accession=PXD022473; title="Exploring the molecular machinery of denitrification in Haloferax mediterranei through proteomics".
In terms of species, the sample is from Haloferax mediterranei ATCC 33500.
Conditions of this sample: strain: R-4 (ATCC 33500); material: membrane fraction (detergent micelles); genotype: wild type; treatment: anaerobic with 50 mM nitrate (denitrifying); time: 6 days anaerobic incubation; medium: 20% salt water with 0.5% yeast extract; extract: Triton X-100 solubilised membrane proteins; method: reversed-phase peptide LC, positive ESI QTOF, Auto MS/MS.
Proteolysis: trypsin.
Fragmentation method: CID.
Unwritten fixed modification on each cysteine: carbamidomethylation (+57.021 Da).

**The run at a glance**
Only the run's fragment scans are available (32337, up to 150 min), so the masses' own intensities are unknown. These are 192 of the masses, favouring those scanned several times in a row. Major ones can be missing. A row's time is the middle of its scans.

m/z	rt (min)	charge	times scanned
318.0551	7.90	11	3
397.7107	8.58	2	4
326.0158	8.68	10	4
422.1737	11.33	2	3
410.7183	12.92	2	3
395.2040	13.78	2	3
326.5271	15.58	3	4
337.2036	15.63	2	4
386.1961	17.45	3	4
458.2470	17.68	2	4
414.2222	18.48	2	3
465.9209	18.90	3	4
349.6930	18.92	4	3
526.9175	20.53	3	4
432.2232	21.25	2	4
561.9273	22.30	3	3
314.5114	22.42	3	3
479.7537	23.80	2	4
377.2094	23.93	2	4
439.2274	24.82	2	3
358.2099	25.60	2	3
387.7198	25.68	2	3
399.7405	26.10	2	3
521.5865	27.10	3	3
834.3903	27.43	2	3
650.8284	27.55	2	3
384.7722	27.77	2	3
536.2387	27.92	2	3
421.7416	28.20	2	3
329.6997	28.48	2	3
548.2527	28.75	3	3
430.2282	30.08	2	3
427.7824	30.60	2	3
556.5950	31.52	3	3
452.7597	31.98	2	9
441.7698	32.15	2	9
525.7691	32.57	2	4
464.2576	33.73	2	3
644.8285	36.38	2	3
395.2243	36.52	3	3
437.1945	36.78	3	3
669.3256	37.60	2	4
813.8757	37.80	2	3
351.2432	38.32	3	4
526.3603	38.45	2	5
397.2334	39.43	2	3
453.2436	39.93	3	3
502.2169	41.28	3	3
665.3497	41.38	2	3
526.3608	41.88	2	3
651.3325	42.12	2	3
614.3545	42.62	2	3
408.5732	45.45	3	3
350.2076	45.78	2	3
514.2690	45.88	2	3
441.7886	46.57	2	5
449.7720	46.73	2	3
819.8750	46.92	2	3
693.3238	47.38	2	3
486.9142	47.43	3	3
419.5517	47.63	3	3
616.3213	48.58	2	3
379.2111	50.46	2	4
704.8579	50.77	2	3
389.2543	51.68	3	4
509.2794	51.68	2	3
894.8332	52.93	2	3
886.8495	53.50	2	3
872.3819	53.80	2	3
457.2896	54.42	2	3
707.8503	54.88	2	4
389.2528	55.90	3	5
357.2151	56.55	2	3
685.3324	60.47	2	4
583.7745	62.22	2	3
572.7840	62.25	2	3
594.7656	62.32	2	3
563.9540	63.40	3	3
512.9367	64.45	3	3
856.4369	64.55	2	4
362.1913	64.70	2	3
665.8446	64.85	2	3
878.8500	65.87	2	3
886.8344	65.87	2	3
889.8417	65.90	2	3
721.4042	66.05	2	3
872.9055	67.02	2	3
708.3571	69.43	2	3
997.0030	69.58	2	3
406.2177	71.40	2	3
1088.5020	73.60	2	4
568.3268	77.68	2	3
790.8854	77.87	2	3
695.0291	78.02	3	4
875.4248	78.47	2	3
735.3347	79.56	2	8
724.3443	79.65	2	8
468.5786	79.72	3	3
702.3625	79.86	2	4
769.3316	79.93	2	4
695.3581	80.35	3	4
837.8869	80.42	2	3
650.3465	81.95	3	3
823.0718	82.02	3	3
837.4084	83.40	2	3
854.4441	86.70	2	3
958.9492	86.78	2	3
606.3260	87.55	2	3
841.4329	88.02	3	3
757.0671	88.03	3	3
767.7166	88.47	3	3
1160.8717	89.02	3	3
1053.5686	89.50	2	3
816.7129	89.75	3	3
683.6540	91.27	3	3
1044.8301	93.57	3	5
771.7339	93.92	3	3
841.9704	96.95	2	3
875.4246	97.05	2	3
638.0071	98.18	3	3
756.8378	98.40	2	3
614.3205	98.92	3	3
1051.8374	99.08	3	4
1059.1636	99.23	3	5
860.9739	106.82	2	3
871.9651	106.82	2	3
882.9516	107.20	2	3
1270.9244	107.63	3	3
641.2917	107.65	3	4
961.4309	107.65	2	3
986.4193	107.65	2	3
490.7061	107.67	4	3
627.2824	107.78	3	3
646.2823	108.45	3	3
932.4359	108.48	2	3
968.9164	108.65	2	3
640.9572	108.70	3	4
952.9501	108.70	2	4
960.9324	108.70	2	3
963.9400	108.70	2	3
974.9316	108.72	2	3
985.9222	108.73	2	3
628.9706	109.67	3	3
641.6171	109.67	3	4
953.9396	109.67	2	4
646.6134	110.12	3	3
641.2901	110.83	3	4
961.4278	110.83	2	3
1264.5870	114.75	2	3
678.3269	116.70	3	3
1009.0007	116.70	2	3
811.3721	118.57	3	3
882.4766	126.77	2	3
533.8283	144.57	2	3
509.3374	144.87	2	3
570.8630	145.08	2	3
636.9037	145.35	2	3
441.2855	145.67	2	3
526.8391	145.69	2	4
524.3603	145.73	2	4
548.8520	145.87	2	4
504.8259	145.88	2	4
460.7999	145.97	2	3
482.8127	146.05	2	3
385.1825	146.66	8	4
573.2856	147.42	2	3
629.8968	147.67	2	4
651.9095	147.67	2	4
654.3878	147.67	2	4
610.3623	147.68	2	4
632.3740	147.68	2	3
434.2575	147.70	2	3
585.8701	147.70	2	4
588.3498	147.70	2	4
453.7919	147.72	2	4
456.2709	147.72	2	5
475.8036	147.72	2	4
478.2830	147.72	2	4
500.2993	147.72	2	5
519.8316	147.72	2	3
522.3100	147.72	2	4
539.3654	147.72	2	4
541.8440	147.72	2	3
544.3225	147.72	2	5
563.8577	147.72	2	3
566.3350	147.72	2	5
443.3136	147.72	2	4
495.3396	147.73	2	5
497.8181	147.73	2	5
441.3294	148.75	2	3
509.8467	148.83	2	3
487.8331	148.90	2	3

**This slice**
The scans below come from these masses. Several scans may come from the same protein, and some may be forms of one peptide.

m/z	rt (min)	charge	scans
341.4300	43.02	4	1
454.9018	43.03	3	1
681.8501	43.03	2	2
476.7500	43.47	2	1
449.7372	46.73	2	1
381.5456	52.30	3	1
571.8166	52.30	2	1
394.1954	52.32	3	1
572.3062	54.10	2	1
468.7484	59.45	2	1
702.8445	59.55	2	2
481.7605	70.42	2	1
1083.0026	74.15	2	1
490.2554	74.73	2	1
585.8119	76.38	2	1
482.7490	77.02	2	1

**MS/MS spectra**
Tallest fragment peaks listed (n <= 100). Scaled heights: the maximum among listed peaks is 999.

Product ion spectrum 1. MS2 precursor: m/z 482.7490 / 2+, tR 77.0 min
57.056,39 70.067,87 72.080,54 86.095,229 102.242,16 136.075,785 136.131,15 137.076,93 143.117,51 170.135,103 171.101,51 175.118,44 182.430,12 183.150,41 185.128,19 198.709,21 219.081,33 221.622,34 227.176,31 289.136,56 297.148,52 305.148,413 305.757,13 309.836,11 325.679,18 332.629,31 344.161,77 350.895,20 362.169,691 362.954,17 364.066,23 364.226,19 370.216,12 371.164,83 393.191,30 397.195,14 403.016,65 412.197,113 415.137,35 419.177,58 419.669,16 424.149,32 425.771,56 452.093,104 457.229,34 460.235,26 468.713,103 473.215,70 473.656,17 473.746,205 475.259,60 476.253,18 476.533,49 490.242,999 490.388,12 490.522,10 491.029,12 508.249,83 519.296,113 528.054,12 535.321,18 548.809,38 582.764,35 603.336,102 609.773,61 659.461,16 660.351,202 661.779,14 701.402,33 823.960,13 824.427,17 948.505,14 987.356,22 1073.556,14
Peptide candidates:
1. [Formyl]-IYGLPSMR (0.90)
Fragment annotation: 70.067: P immonium; 86.095: L/I immonium; 136.075: Y immonium; 175.118: y1; 219.081: internal-SM; 289.136: y2-NH3; 305.148: b2; 344.161: b3-H2O; 362.169: b3; 393.191: y3; 473.215: y4-NH3; 473.746: precursor-H2O 2+; 475.259: b4; 490.242: y4; 603.336: y5; 660.351: y6

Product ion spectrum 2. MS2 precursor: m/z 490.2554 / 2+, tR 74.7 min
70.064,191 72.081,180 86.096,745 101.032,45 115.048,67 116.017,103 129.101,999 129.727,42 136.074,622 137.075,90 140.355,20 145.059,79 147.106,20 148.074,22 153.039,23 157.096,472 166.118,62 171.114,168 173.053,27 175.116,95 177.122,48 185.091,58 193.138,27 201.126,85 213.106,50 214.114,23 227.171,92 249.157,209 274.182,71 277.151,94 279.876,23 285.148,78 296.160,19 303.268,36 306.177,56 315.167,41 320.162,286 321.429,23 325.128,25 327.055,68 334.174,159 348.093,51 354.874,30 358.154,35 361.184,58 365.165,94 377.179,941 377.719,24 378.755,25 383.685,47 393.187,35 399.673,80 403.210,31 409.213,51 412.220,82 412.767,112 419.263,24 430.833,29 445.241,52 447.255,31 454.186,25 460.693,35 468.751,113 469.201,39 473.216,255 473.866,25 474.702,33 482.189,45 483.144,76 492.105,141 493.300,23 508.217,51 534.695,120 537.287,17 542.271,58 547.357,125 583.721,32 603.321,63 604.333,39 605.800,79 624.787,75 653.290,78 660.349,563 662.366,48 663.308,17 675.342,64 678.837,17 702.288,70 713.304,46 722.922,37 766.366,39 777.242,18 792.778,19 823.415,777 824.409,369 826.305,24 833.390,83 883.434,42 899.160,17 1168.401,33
Relative to scan 1, the neutral mass is about 15.01 Da heavier. Shared peaks include scan 1's y1, y3, y5 and y6. Moved by the same mass: that scan's b2 to 320.162, b3 to 377.179.
Peptide candidates:
1. [Carbamyl]-IYGLPSMR (0.90)
Fragment annotation: 70.064: P immonium; 86.096: L/I immonium; 129.101: a1; 136.074: Y immonium; 157.096: b1; 175.116: y1; 185.091: internal-PS; 320.162: b2; 334.174: internal-YGL; 377.179: b3; 393.187: y3; 403.210: y7-H2O 2+; 473.216: y4-NH3; 603.321: y5; 660.349: y6; 823.415: y7

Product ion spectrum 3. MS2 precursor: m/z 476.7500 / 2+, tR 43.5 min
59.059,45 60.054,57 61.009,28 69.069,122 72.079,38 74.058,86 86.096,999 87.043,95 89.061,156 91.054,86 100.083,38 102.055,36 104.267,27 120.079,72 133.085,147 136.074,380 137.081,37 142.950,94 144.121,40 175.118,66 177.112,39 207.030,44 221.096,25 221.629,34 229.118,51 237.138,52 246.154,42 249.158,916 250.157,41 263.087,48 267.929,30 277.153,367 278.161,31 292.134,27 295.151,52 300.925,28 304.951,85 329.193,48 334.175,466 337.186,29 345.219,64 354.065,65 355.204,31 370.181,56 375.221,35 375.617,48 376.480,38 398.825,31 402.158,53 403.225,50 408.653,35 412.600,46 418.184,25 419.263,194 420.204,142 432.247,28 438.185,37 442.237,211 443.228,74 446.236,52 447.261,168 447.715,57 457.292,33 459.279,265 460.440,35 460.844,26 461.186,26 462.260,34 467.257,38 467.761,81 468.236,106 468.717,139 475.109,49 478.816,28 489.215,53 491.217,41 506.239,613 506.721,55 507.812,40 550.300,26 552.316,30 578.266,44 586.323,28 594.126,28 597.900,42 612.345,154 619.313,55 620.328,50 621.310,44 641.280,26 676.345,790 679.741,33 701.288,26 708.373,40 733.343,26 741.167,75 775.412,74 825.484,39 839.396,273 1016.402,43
Peptide candidates:
1. IYGLPSM[Oxidation]R (0.99)
Fragment annotation: 86.096: L/I immonium; 136.074: Y immonium; 175.118: y1; 249.158: a2; 277.153: b2; 334.175: b3; 419.263: a4; 420.204: y7 2+; 442.237: y4-CH4SO; 447.261: b4; 468.236: precursor-NH3 2+; 489.215: y4-NH3; 506.239: y4; 612.345: y6-CH4SO; 619.313: y5; 676.345: y6; 775.412: y7-CH4SO; 839.396: y7

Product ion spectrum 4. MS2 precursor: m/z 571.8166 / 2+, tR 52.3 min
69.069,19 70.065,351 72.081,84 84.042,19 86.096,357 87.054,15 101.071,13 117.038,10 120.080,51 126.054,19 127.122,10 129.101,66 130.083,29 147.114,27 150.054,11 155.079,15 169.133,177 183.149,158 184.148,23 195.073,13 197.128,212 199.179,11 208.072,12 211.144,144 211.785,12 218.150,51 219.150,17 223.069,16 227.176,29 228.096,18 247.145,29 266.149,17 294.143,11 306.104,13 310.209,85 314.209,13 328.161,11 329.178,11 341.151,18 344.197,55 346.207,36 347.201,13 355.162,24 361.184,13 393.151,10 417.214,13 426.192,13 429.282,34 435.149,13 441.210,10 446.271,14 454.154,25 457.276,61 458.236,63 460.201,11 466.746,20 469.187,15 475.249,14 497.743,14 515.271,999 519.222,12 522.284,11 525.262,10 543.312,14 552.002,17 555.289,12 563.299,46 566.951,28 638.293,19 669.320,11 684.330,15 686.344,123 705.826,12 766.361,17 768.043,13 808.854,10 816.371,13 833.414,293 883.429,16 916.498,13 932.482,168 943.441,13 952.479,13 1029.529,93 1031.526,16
Peptide candidates:
1. IPVFNPEQAK (0.99)
Fragment annotation: 70.065: P immonium; 72.081: V immonium; 86.096: L/I immonium; 87.054: N immonium; 101.071: Q immonium; 120.080: F immonium; 129.101: y1-H2O; 147.114: y1; 169.133: internal-PV-CO; 183.149: a2; 197.128: internal-PV; 211.144: b2; 218.150: y2; 219.150: internal-VF-CO; 247.145: internal-VF; 310.209: b3; 329.178: y3-NH3; 344.197: internal-PVF; 346.207: y3; 355.162: internal-PEQ; 361.184: internal-VFN; 417.214: y7 2+; 429.282: a4; 457.276: b4; 458.236: y8-NH3 2+; 466.746: y8 2+; 475.249: y4; 515.271: y9 2+; 555.289: internal-PVFNP; 563.299: precursor-NH3 2+; 669.320: y6-NH3; 684.330: internal-PVFNPE; 686.344: y6; 833.414: y7; 932.482: y8; 1029.529: y9

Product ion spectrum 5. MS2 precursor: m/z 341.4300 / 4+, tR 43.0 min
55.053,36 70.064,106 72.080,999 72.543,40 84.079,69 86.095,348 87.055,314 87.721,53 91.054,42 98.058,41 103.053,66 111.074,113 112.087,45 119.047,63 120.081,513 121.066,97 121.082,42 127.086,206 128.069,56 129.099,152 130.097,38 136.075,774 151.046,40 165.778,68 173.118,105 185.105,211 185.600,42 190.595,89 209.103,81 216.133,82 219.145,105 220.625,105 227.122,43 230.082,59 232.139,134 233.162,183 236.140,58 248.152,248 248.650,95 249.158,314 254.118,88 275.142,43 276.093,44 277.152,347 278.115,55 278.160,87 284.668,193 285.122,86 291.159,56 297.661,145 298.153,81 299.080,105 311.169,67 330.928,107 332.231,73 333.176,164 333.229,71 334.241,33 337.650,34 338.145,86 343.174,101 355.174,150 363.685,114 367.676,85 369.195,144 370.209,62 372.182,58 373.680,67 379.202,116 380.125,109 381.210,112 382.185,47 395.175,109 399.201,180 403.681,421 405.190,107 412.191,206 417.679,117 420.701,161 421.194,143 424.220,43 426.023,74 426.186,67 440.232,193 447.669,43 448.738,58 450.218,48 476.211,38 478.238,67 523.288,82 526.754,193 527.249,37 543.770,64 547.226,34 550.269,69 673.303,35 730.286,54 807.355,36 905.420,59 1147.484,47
Peptide candidates:
1. YLFVNDK[Carbamyl]AHGR (0.75)
Fragment annotation: 72.080: V immonium; 86.095: L/I immonium; 87.055: N immonium; 112.087: R-NH3 immonium; 120.081: F immonium; 136.075: Y immonium; 185.105: y3 2+; 209.103: internal-AH; 220.625: y4 2+; 232.139: y2; 249.158: a2; 277.152: b2; 297.661: y5-NH3 2+; 355.174: y6-NH3 2+; 363.685: y6 2+; 369.195: y3; 412.191: y7-NH3 2+; 420.701: y7 2+; 424.220: b3; 440.232: y4; 476.211: internal-FVND; 523.288: b4; 543.770: y9 2+

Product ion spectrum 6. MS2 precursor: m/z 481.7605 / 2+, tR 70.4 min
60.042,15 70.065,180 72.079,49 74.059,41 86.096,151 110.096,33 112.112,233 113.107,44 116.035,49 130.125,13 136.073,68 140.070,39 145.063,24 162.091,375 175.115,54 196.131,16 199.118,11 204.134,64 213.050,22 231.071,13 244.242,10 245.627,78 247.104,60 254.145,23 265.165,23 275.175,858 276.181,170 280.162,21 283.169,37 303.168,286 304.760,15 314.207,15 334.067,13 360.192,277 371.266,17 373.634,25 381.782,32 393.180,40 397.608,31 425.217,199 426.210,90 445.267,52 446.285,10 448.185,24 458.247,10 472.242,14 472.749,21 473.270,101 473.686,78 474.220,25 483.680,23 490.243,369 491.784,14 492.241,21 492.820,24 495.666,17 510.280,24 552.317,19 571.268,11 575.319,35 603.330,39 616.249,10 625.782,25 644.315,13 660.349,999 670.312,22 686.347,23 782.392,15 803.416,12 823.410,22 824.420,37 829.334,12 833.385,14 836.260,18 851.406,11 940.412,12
Relative to scan 1, the neutral mass is about 1.98 Da lighter. Recurring here: scan 1's y4, y5 and y6. Shifted by that mass: that scan's b2 to 303.168, b3 to 360.192, b4 to 473.270.
Peptide candidates:
1. [Delta:H(2)C(2)]-IYGLPSMR (0.85)
Fragment annotation: 70.065: P immonium; 86.096: L/I immonium; 112.112: a1; 136.073: Y immonium; 245.627: y4 2+; 275.175: a2; 303.168: b2; 360.192: b3; 472.242: y4-H2O; 472.749: precursor-H2O 2+; 473.270: b4; 490.243: y4; 552.317: b5-H2O; 603.330: y5; 660.349: y6; 823.410: y7

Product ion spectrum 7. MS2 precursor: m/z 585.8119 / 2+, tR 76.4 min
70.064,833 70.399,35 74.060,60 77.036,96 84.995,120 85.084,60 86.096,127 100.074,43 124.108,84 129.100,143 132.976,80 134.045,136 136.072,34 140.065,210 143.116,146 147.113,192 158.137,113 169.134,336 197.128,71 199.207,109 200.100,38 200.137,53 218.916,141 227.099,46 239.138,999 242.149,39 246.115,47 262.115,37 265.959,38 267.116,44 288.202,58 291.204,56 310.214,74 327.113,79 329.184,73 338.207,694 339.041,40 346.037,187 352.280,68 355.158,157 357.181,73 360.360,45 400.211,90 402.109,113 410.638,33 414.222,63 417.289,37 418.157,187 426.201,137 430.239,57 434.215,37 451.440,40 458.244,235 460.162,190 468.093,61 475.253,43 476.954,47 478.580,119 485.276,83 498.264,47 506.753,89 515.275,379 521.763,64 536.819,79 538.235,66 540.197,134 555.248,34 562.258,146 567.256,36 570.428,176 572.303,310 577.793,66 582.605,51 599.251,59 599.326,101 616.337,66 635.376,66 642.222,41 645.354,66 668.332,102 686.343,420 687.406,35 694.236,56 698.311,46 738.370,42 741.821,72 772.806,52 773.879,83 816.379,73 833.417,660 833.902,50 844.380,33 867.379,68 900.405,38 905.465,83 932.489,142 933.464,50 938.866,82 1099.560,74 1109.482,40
Relative to scan 4, the neutral mass is about 27.99 Da heavier. The peaks in common include scan 4's y1, y4, y6, y7, y8 and y9 2+. Moved by the same mass: that scan's b2 to 239.138, b3 to 338.207, b4 to 485.276.
Peptide candidates:
1. [Formyl]-IPVFNPEQAK (0.90)
Fragment annotation: 70.064: P immonium; 86.096: L/I immonium; 147.113: y1; 169.134: internal-PV-CO; 197.128: internal-PV; 239.138: b2; 310.214: a3; 329.184: y3-NH3; 338.207: b3; 426.201: internal-PEQA; 458.244: internal-PVFN; 475.253: y4; 485.276: b4; 506.753: y9-NH3 2+; 515.275: y9 2+; 572.303: y5; 599.326: b5; 668.332: y6-H2O; 686.343: y6; 816.379: y7-NH3; 833.417: y7; 932.489: y8

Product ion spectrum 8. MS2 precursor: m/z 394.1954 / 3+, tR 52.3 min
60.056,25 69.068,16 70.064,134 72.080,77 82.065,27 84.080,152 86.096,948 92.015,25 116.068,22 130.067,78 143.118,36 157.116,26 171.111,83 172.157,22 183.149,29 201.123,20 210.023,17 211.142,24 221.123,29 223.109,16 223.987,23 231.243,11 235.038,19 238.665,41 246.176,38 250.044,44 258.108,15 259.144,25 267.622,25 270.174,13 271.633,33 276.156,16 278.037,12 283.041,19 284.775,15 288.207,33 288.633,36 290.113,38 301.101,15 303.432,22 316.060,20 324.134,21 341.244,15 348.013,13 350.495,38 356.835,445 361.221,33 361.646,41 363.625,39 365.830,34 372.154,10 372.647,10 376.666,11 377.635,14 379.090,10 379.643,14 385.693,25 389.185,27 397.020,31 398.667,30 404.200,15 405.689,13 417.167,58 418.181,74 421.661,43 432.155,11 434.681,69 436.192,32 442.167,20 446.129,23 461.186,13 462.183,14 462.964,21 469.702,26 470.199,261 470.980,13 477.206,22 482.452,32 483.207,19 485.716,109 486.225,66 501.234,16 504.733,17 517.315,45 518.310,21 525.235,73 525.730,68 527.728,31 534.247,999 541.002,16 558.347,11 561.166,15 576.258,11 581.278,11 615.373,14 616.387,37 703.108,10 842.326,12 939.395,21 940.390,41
Peptide candidates: unidentified

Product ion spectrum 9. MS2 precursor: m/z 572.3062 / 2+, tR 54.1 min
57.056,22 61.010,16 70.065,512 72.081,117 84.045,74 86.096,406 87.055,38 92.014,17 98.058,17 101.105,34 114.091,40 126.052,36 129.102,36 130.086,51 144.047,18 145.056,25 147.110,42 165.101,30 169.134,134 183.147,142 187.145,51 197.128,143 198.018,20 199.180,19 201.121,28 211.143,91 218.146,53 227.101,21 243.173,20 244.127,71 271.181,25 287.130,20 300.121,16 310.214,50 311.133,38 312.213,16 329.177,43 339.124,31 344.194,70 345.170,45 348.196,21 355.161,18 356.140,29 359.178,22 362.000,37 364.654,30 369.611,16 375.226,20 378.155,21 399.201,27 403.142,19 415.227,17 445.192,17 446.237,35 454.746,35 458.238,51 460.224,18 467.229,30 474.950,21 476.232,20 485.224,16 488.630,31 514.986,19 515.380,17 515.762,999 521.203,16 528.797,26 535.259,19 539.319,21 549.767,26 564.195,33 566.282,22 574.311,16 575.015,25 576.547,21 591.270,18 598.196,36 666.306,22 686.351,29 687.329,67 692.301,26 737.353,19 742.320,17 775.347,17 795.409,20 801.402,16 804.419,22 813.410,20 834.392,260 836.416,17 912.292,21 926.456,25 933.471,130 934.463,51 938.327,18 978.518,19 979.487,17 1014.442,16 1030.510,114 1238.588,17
Relative to scan 4, the neutral mass is about 0.98 Da heavier. Shared peaks include scan 4's b2, b3, y1 and y2. Moved by the same mass, divided by the ion's charge: that scan's y4 to 476.232, y6 to 687.329, y7 to 834.392, y8 to 933.471, y8 2+ to 467.229.
Peptide candidates:
1. IPVFNPEQ[Deamidated]AK (0.75)
2. IPVFN[Deamidated]PEQAK (0.25)
Fragment annotation for the first candidate: 70.065: P immonium; 72.081: V immonium; 84.045: E-H2O immonium; 86.096: L/I immonium; 87.055: N immonium; 101.105: K immonium; 129.102: y1-H2O; 130.086: y1-NH3; 147.110: y1; 169.134: internal-PV-CO; 183.147: a2; 197.128: internal-PV; 201.121: y2-NH3; 211.143: b2; 218.146: y2; 227.101: internal-PE; 310.214: b3; 344.194: internal-PVF; 356.140: internal-PEQ[Deamidated]; 458.238: y8-H2O 2+; 467.229: y8 2+; 476.232: y4; 515.762: y9 2+; 687.329: y6; 834.392: y7; 926.456: b8; 933.471: y8; 979.487: b9-H2O; 1030.510: y9

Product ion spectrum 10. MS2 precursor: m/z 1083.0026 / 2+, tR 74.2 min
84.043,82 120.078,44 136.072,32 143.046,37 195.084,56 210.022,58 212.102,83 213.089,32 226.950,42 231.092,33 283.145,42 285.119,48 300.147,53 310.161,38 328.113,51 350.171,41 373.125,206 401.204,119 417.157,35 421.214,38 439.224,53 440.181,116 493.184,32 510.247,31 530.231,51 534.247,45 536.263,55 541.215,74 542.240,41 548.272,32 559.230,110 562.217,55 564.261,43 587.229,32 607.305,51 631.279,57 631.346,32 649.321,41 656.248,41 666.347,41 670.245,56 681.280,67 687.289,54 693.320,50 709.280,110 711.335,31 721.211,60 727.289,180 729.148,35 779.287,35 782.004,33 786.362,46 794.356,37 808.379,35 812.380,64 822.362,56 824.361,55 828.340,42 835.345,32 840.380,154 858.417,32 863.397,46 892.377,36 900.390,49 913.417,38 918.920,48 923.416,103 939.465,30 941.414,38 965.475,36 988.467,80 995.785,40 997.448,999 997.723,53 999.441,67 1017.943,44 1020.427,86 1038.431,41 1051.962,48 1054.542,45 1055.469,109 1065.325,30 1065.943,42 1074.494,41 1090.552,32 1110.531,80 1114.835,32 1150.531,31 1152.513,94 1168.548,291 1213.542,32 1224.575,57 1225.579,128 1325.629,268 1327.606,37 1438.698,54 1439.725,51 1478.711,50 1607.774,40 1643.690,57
Peptide candidates:
1. YFETDAITNIPNVQSVHGC (0.99)
Fragment annotation: 84.043: E-H2O immonium; 212.102: internal-PN; 283.145: a2; 373.125: y3; 401.204: internal-TDAI; 417.157: internal-ETDA; 440.181: b3; 541.215: y5-H2O; 559.230: y5; 656.248: b5; 687.289: y6; 709.280: b6-H2O; 711.335: y13-NH3 2+; 727.289: b6; 786.362: y7; 812.380: a7; 822.362: b7-H2O; 840.380: b7; 900.390: y8; 918.920: y17-H2O 2+; 923.416: b8-H2O; 941.414: b8; 965.475: b17 2+; 997.448: y9; 1038.431: b9-NH3; 1055.469: b9; 1074.494: precursor-NH3 2+; 1110.531: y10; 1150.531: b10-H2O; 1168.548: b10; 1224.575: y11; 1325.629: y12; 1438.698: y13; 1478.711: b13; 1607.774: y15-NH3

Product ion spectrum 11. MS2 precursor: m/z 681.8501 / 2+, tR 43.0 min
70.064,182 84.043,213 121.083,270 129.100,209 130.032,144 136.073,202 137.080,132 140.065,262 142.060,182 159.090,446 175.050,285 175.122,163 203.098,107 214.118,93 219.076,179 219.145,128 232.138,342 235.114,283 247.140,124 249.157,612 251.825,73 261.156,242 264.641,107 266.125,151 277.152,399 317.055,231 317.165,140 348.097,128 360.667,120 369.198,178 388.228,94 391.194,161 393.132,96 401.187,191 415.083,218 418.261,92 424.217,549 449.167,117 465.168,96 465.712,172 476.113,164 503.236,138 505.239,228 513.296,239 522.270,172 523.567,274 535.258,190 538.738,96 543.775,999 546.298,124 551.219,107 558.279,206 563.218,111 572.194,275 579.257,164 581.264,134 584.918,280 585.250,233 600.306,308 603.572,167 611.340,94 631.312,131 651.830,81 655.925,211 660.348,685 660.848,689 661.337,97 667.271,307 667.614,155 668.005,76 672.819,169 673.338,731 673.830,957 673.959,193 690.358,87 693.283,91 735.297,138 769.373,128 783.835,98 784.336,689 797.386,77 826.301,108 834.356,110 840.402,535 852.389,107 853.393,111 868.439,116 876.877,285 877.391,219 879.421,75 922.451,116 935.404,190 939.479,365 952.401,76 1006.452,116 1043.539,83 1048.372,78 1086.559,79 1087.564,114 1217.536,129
Peptide candidates:
1. YLFVNDK[Carbamyl]AHGR (0.90)
Fragment annotation: 136.073: Y immonium; 175.122: y1; 232.138: y2; 249.157: a2; 266.125: internal-AHG; 277.152: b2; 369.198: y3; 424.217: b3; 535.258: y9-NH3 2+; 543.775: y9 2+; 600.306: y10 2+; 611.340: y5; 673.338: precursor-NH3 2+; 840.402: y7; 922.451: y8-NH3; 939.479: y8; 1086.559: y9

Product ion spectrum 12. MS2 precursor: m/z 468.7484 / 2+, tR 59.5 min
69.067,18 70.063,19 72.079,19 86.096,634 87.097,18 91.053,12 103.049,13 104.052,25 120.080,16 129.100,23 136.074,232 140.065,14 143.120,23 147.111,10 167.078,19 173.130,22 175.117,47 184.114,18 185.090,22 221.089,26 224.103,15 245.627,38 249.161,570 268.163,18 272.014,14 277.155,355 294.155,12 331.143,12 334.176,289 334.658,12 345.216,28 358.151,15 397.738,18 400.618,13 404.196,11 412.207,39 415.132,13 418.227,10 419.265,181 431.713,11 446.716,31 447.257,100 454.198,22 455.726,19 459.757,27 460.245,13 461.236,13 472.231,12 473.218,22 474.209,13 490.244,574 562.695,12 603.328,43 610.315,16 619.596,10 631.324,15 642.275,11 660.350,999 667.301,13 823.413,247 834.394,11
Compared with scan 3, the neutral mass is about 16.00 Da lighter. Recurring here: that scan's b2, b3, b4 and y1. Moved by the same mass, divided by the ion's charge: scan 3's y4 to 490.244, y6 to 660.350, y7 2+ to 412.207.
Peptide candidates:
1. IYGLPSMR (0.90)
Fragment annotation: 70.063: P immonium; 86.096: L/I immonium; 104.052: M immonium; 136.074: Y immonium; 175.117: y1; 185.090: internal-PS; 245.627: y4 2+; 249.161: a2; 268.163: internal-GLP; 277.155: b2; 334.176: b3; 412.207: y7 2+; 419.265: a4; 447.257: b4; 472.231: y4-H2O; 473.218: y4-NH3; 490.244: y4; 603.328: y5; 660.350: y6; 823.413: y7

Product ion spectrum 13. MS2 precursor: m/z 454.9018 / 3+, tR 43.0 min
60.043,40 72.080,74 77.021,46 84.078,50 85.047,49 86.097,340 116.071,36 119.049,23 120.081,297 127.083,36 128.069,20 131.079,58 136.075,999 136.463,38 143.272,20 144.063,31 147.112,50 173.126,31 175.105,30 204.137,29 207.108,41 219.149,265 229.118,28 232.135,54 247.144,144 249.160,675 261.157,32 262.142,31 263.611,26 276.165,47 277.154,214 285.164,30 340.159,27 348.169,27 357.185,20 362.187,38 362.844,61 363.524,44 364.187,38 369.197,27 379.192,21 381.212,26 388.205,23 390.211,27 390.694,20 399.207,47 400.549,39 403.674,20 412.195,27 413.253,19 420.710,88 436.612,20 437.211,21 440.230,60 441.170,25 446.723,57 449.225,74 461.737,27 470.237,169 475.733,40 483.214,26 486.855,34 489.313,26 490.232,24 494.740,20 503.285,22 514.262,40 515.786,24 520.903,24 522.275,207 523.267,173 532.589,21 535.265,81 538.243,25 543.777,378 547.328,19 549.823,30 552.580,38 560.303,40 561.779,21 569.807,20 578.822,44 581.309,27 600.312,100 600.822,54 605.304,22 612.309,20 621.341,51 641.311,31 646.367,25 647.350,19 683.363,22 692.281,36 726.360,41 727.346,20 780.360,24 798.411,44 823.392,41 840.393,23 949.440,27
Same neutral mass as scan 11, in a different charge state and at about the same time. Shared peaks include that scan's b2, y2, y3, y7, y9 2+ and y10 2+.
Peptide candidates:
1. YLFVNDK[Carbamyl]AHGR (0.80)
Fragment annotation: 72.080: V immonium; 86.097: L/I immonium; 120.081: F immonium; 136.075: Y immonium; 219.149: internal-FV-CO; 232.135: y2; 247.144: internal-FV; 249.160: a2; 261.157: internal-LF; 277.154: b2; 369.197: y3; 412.195: y7-NH3 2+; 420.710: y7 2+; 440.230: y4; 449.225: precursor-NH3 3+; 470.237: y8 2+; 535.265: y9-NH3 2+; 543.777: y9 2+; 600.312: y10 2+; 726.360: y6; 823.392: y7-NH3; 840.393: y7

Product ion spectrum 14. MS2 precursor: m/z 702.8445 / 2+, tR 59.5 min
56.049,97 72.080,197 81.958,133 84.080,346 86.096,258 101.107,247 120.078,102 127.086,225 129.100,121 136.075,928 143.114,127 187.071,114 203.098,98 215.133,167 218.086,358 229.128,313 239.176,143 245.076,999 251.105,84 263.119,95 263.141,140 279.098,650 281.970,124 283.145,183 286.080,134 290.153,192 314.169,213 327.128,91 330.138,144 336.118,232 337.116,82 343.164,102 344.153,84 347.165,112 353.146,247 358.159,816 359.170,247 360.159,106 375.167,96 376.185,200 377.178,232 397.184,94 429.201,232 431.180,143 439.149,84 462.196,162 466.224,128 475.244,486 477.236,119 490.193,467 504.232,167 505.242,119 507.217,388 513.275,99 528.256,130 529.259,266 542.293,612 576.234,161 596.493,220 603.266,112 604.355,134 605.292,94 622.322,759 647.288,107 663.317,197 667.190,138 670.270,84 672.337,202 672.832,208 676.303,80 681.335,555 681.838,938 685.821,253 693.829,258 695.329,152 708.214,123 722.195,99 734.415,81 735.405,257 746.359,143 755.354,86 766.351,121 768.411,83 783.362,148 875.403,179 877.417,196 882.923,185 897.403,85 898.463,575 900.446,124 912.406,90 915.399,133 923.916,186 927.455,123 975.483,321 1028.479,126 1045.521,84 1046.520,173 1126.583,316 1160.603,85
Peptide candidates:
1. YDGK[Carbamyl]YLFVNDK (0.90)
Fragment annotation: 72.080: V immonium; 84.080: K-NH3 immonium; 86.096: L/I immonium; 101.107: K immonium; 129.100: y1-H2O; 136.075: Y immonium; 251.105: a2; 279.098: b2; 327.128: b5-NH3 2+; 336.118: b3; 344.153: internal-DGK[Carbamyl]; 376.185: y3; 475.244: y4; 490.193: b4-NH3; 507.217: b4; 605.292: y5-NH3; 622.322: y5; 670.270: b5; 693.829: precursor-H2O 2+; 735.405: y6; 766.351: b6-NH3; 783.362: b6; 898.463: y7; 1126.583: y9

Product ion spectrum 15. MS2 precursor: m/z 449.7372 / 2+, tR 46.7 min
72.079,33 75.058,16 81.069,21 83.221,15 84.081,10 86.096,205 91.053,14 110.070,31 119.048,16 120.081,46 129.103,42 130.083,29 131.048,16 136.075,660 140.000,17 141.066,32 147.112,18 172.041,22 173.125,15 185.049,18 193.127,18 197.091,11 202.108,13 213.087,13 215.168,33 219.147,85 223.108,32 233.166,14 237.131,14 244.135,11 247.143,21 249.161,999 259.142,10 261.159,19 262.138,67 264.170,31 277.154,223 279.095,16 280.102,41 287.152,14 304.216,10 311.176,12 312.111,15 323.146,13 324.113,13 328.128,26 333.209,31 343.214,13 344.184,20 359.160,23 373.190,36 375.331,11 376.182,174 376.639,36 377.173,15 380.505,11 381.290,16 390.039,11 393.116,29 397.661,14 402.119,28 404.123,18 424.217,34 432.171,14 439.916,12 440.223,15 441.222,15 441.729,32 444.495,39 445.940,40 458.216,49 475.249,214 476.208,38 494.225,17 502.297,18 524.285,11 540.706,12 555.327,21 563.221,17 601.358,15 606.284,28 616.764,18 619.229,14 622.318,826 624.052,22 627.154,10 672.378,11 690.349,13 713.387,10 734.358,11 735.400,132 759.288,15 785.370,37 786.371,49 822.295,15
Against scan 11, this peptide measures about 464.23 Da lighter. The peaks in common include that scan's b2 and b3. Shifted by that mass: scan 11's y5 to 147.112 (y1 here), y7 to 376.182 (y3 here), y8 to 475.249 (y4 here), y9 to 622.318 (y5 here).
Peptide candidates:
1. YLFVNDK (0.99)
Fragment annotation: 72.079: V immonium; 84.081: K-NH3 immonium; 86.096: L/I immonium; 120.081: F immonium; 129.103: y1-H2O; 136.075: Y immonium; 147.112: y1; 219.147: internal-FV-CO; 233.166: internal-LF-CO; 247.143: internal-FV; 249.161: a2; 259.142: b2-H2O; 261.159: internal-LF; 262.138: y2; 277.154: b2; 376.182: y3; 424.217: b3; 441.222: precursor-NH3 2+; 475.249: y4; 476.208: internal-FVND; 622.318: y5; 735.400: y6

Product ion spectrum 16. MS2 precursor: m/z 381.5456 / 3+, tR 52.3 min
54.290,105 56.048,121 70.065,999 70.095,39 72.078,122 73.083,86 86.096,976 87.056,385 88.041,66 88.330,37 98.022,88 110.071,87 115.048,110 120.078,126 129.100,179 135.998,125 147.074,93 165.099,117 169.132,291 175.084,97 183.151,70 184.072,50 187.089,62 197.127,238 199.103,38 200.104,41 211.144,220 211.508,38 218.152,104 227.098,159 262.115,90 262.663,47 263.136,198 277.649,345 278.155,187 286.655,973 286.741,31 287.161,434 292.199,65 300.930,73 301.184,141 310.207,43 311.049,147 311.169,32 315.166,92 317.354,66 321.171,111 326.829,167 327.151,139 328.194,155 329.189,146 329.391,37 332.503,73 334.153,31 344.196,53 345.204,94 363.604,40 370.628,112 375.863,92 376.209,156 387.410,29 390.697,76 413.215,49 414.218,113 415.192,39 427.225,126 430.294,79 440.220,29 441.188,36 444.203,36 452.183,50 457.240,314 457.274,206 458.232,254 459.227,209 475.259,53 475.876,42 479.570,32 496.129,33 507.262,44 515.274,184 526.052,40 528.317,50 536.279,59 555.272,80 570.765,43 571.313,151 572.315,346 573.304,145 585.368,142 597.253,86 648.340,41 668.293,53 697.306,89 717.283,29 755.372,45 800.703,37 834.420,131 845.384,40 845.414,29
The same neutral mass as scan 4, at another charge and at about the same time. Recurring here: scan 4's b2, b3, b4, y2, y4 and y9 2+.
Peptide candidates:
1. IPVFNPEQAK (0.98)
Fragment annotation: 70.065: P immonium; 72.078: V immonium; 86.096: L/I immonium; 87.056: N immonium; 120.078: F immonium; 129.100: y1-H2O; 169.132: internal-PV-CO; 183.151: a2; 197.127: internal-PV; 200.104: internal-QA; 211.144: b2; 218.152: y2; 277.649: y5-H2O 2+; 286.655: y5 2+; 292.199: b3-H2O; 310.207: b3; 344.196: internal-PVF; 375.863: precursor-NH3 3+; 457.240: y4-H2O; 457.274: b4; 458.232: y4-NH3; 475.259: y4; 515.274: y9 2+; 555.272: y5-NH3; 571.313: b5

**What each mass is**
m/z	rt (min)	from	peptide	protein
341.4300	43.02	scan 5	YLFVNDK[Carbamyl]AHGR (uncertain)	nosZ, if the peptide is right
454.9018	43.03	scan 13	YLFVNDK[Carbamyl]AHGR (uncertain)	nosZ, if the peptide is right
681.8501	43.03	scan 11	YLFVNDK[Carbamyl]AHGR	nosZ
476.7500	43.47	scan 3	IYGLPSM[Oxidation]R	nosZ
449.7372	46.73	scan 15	YLFVNDK	nosZ
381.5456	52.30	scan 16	IPVFNPEQAK	nosZ
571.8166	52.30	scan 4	IPVFNPEQAK	nosZ
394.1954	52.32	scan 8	unknown	-
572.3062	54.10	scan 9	IPVFNPEQ[Deamidated]AK (site uncertain)	nosZ
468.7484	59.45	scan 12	IYGLPSMR	nosZ
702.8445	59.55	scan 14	YDGK[Carbamyl]YLFVNDK	nosZ
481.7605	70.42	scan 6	[Delta:H(2)C(2)]-IYGLPSMR	nosZ
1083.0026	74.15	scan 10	YFETDAITNIPNVQSVHGC	nosZ
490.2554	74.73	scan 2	[Carbamyl]-IYGLPSMR	nosZ
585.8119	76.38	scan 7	[Formyl]-IPVFNPEQAK	nosZ
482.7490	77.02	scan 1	[Formyl]-IYGLPSMR	nosZ

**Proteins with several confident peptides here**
- Scans 1, 2, 3, 4, 6, 7, 9, 10, 11, 12, 14, 15 and 16: 6 peptides of Nitrous-oxide reductase (nosZ, I3R9L6). These scans cover residues 123-130, 135-144, 179-193 and 201-219 of its 670 residues. Scans 5 and 13 may belong here too.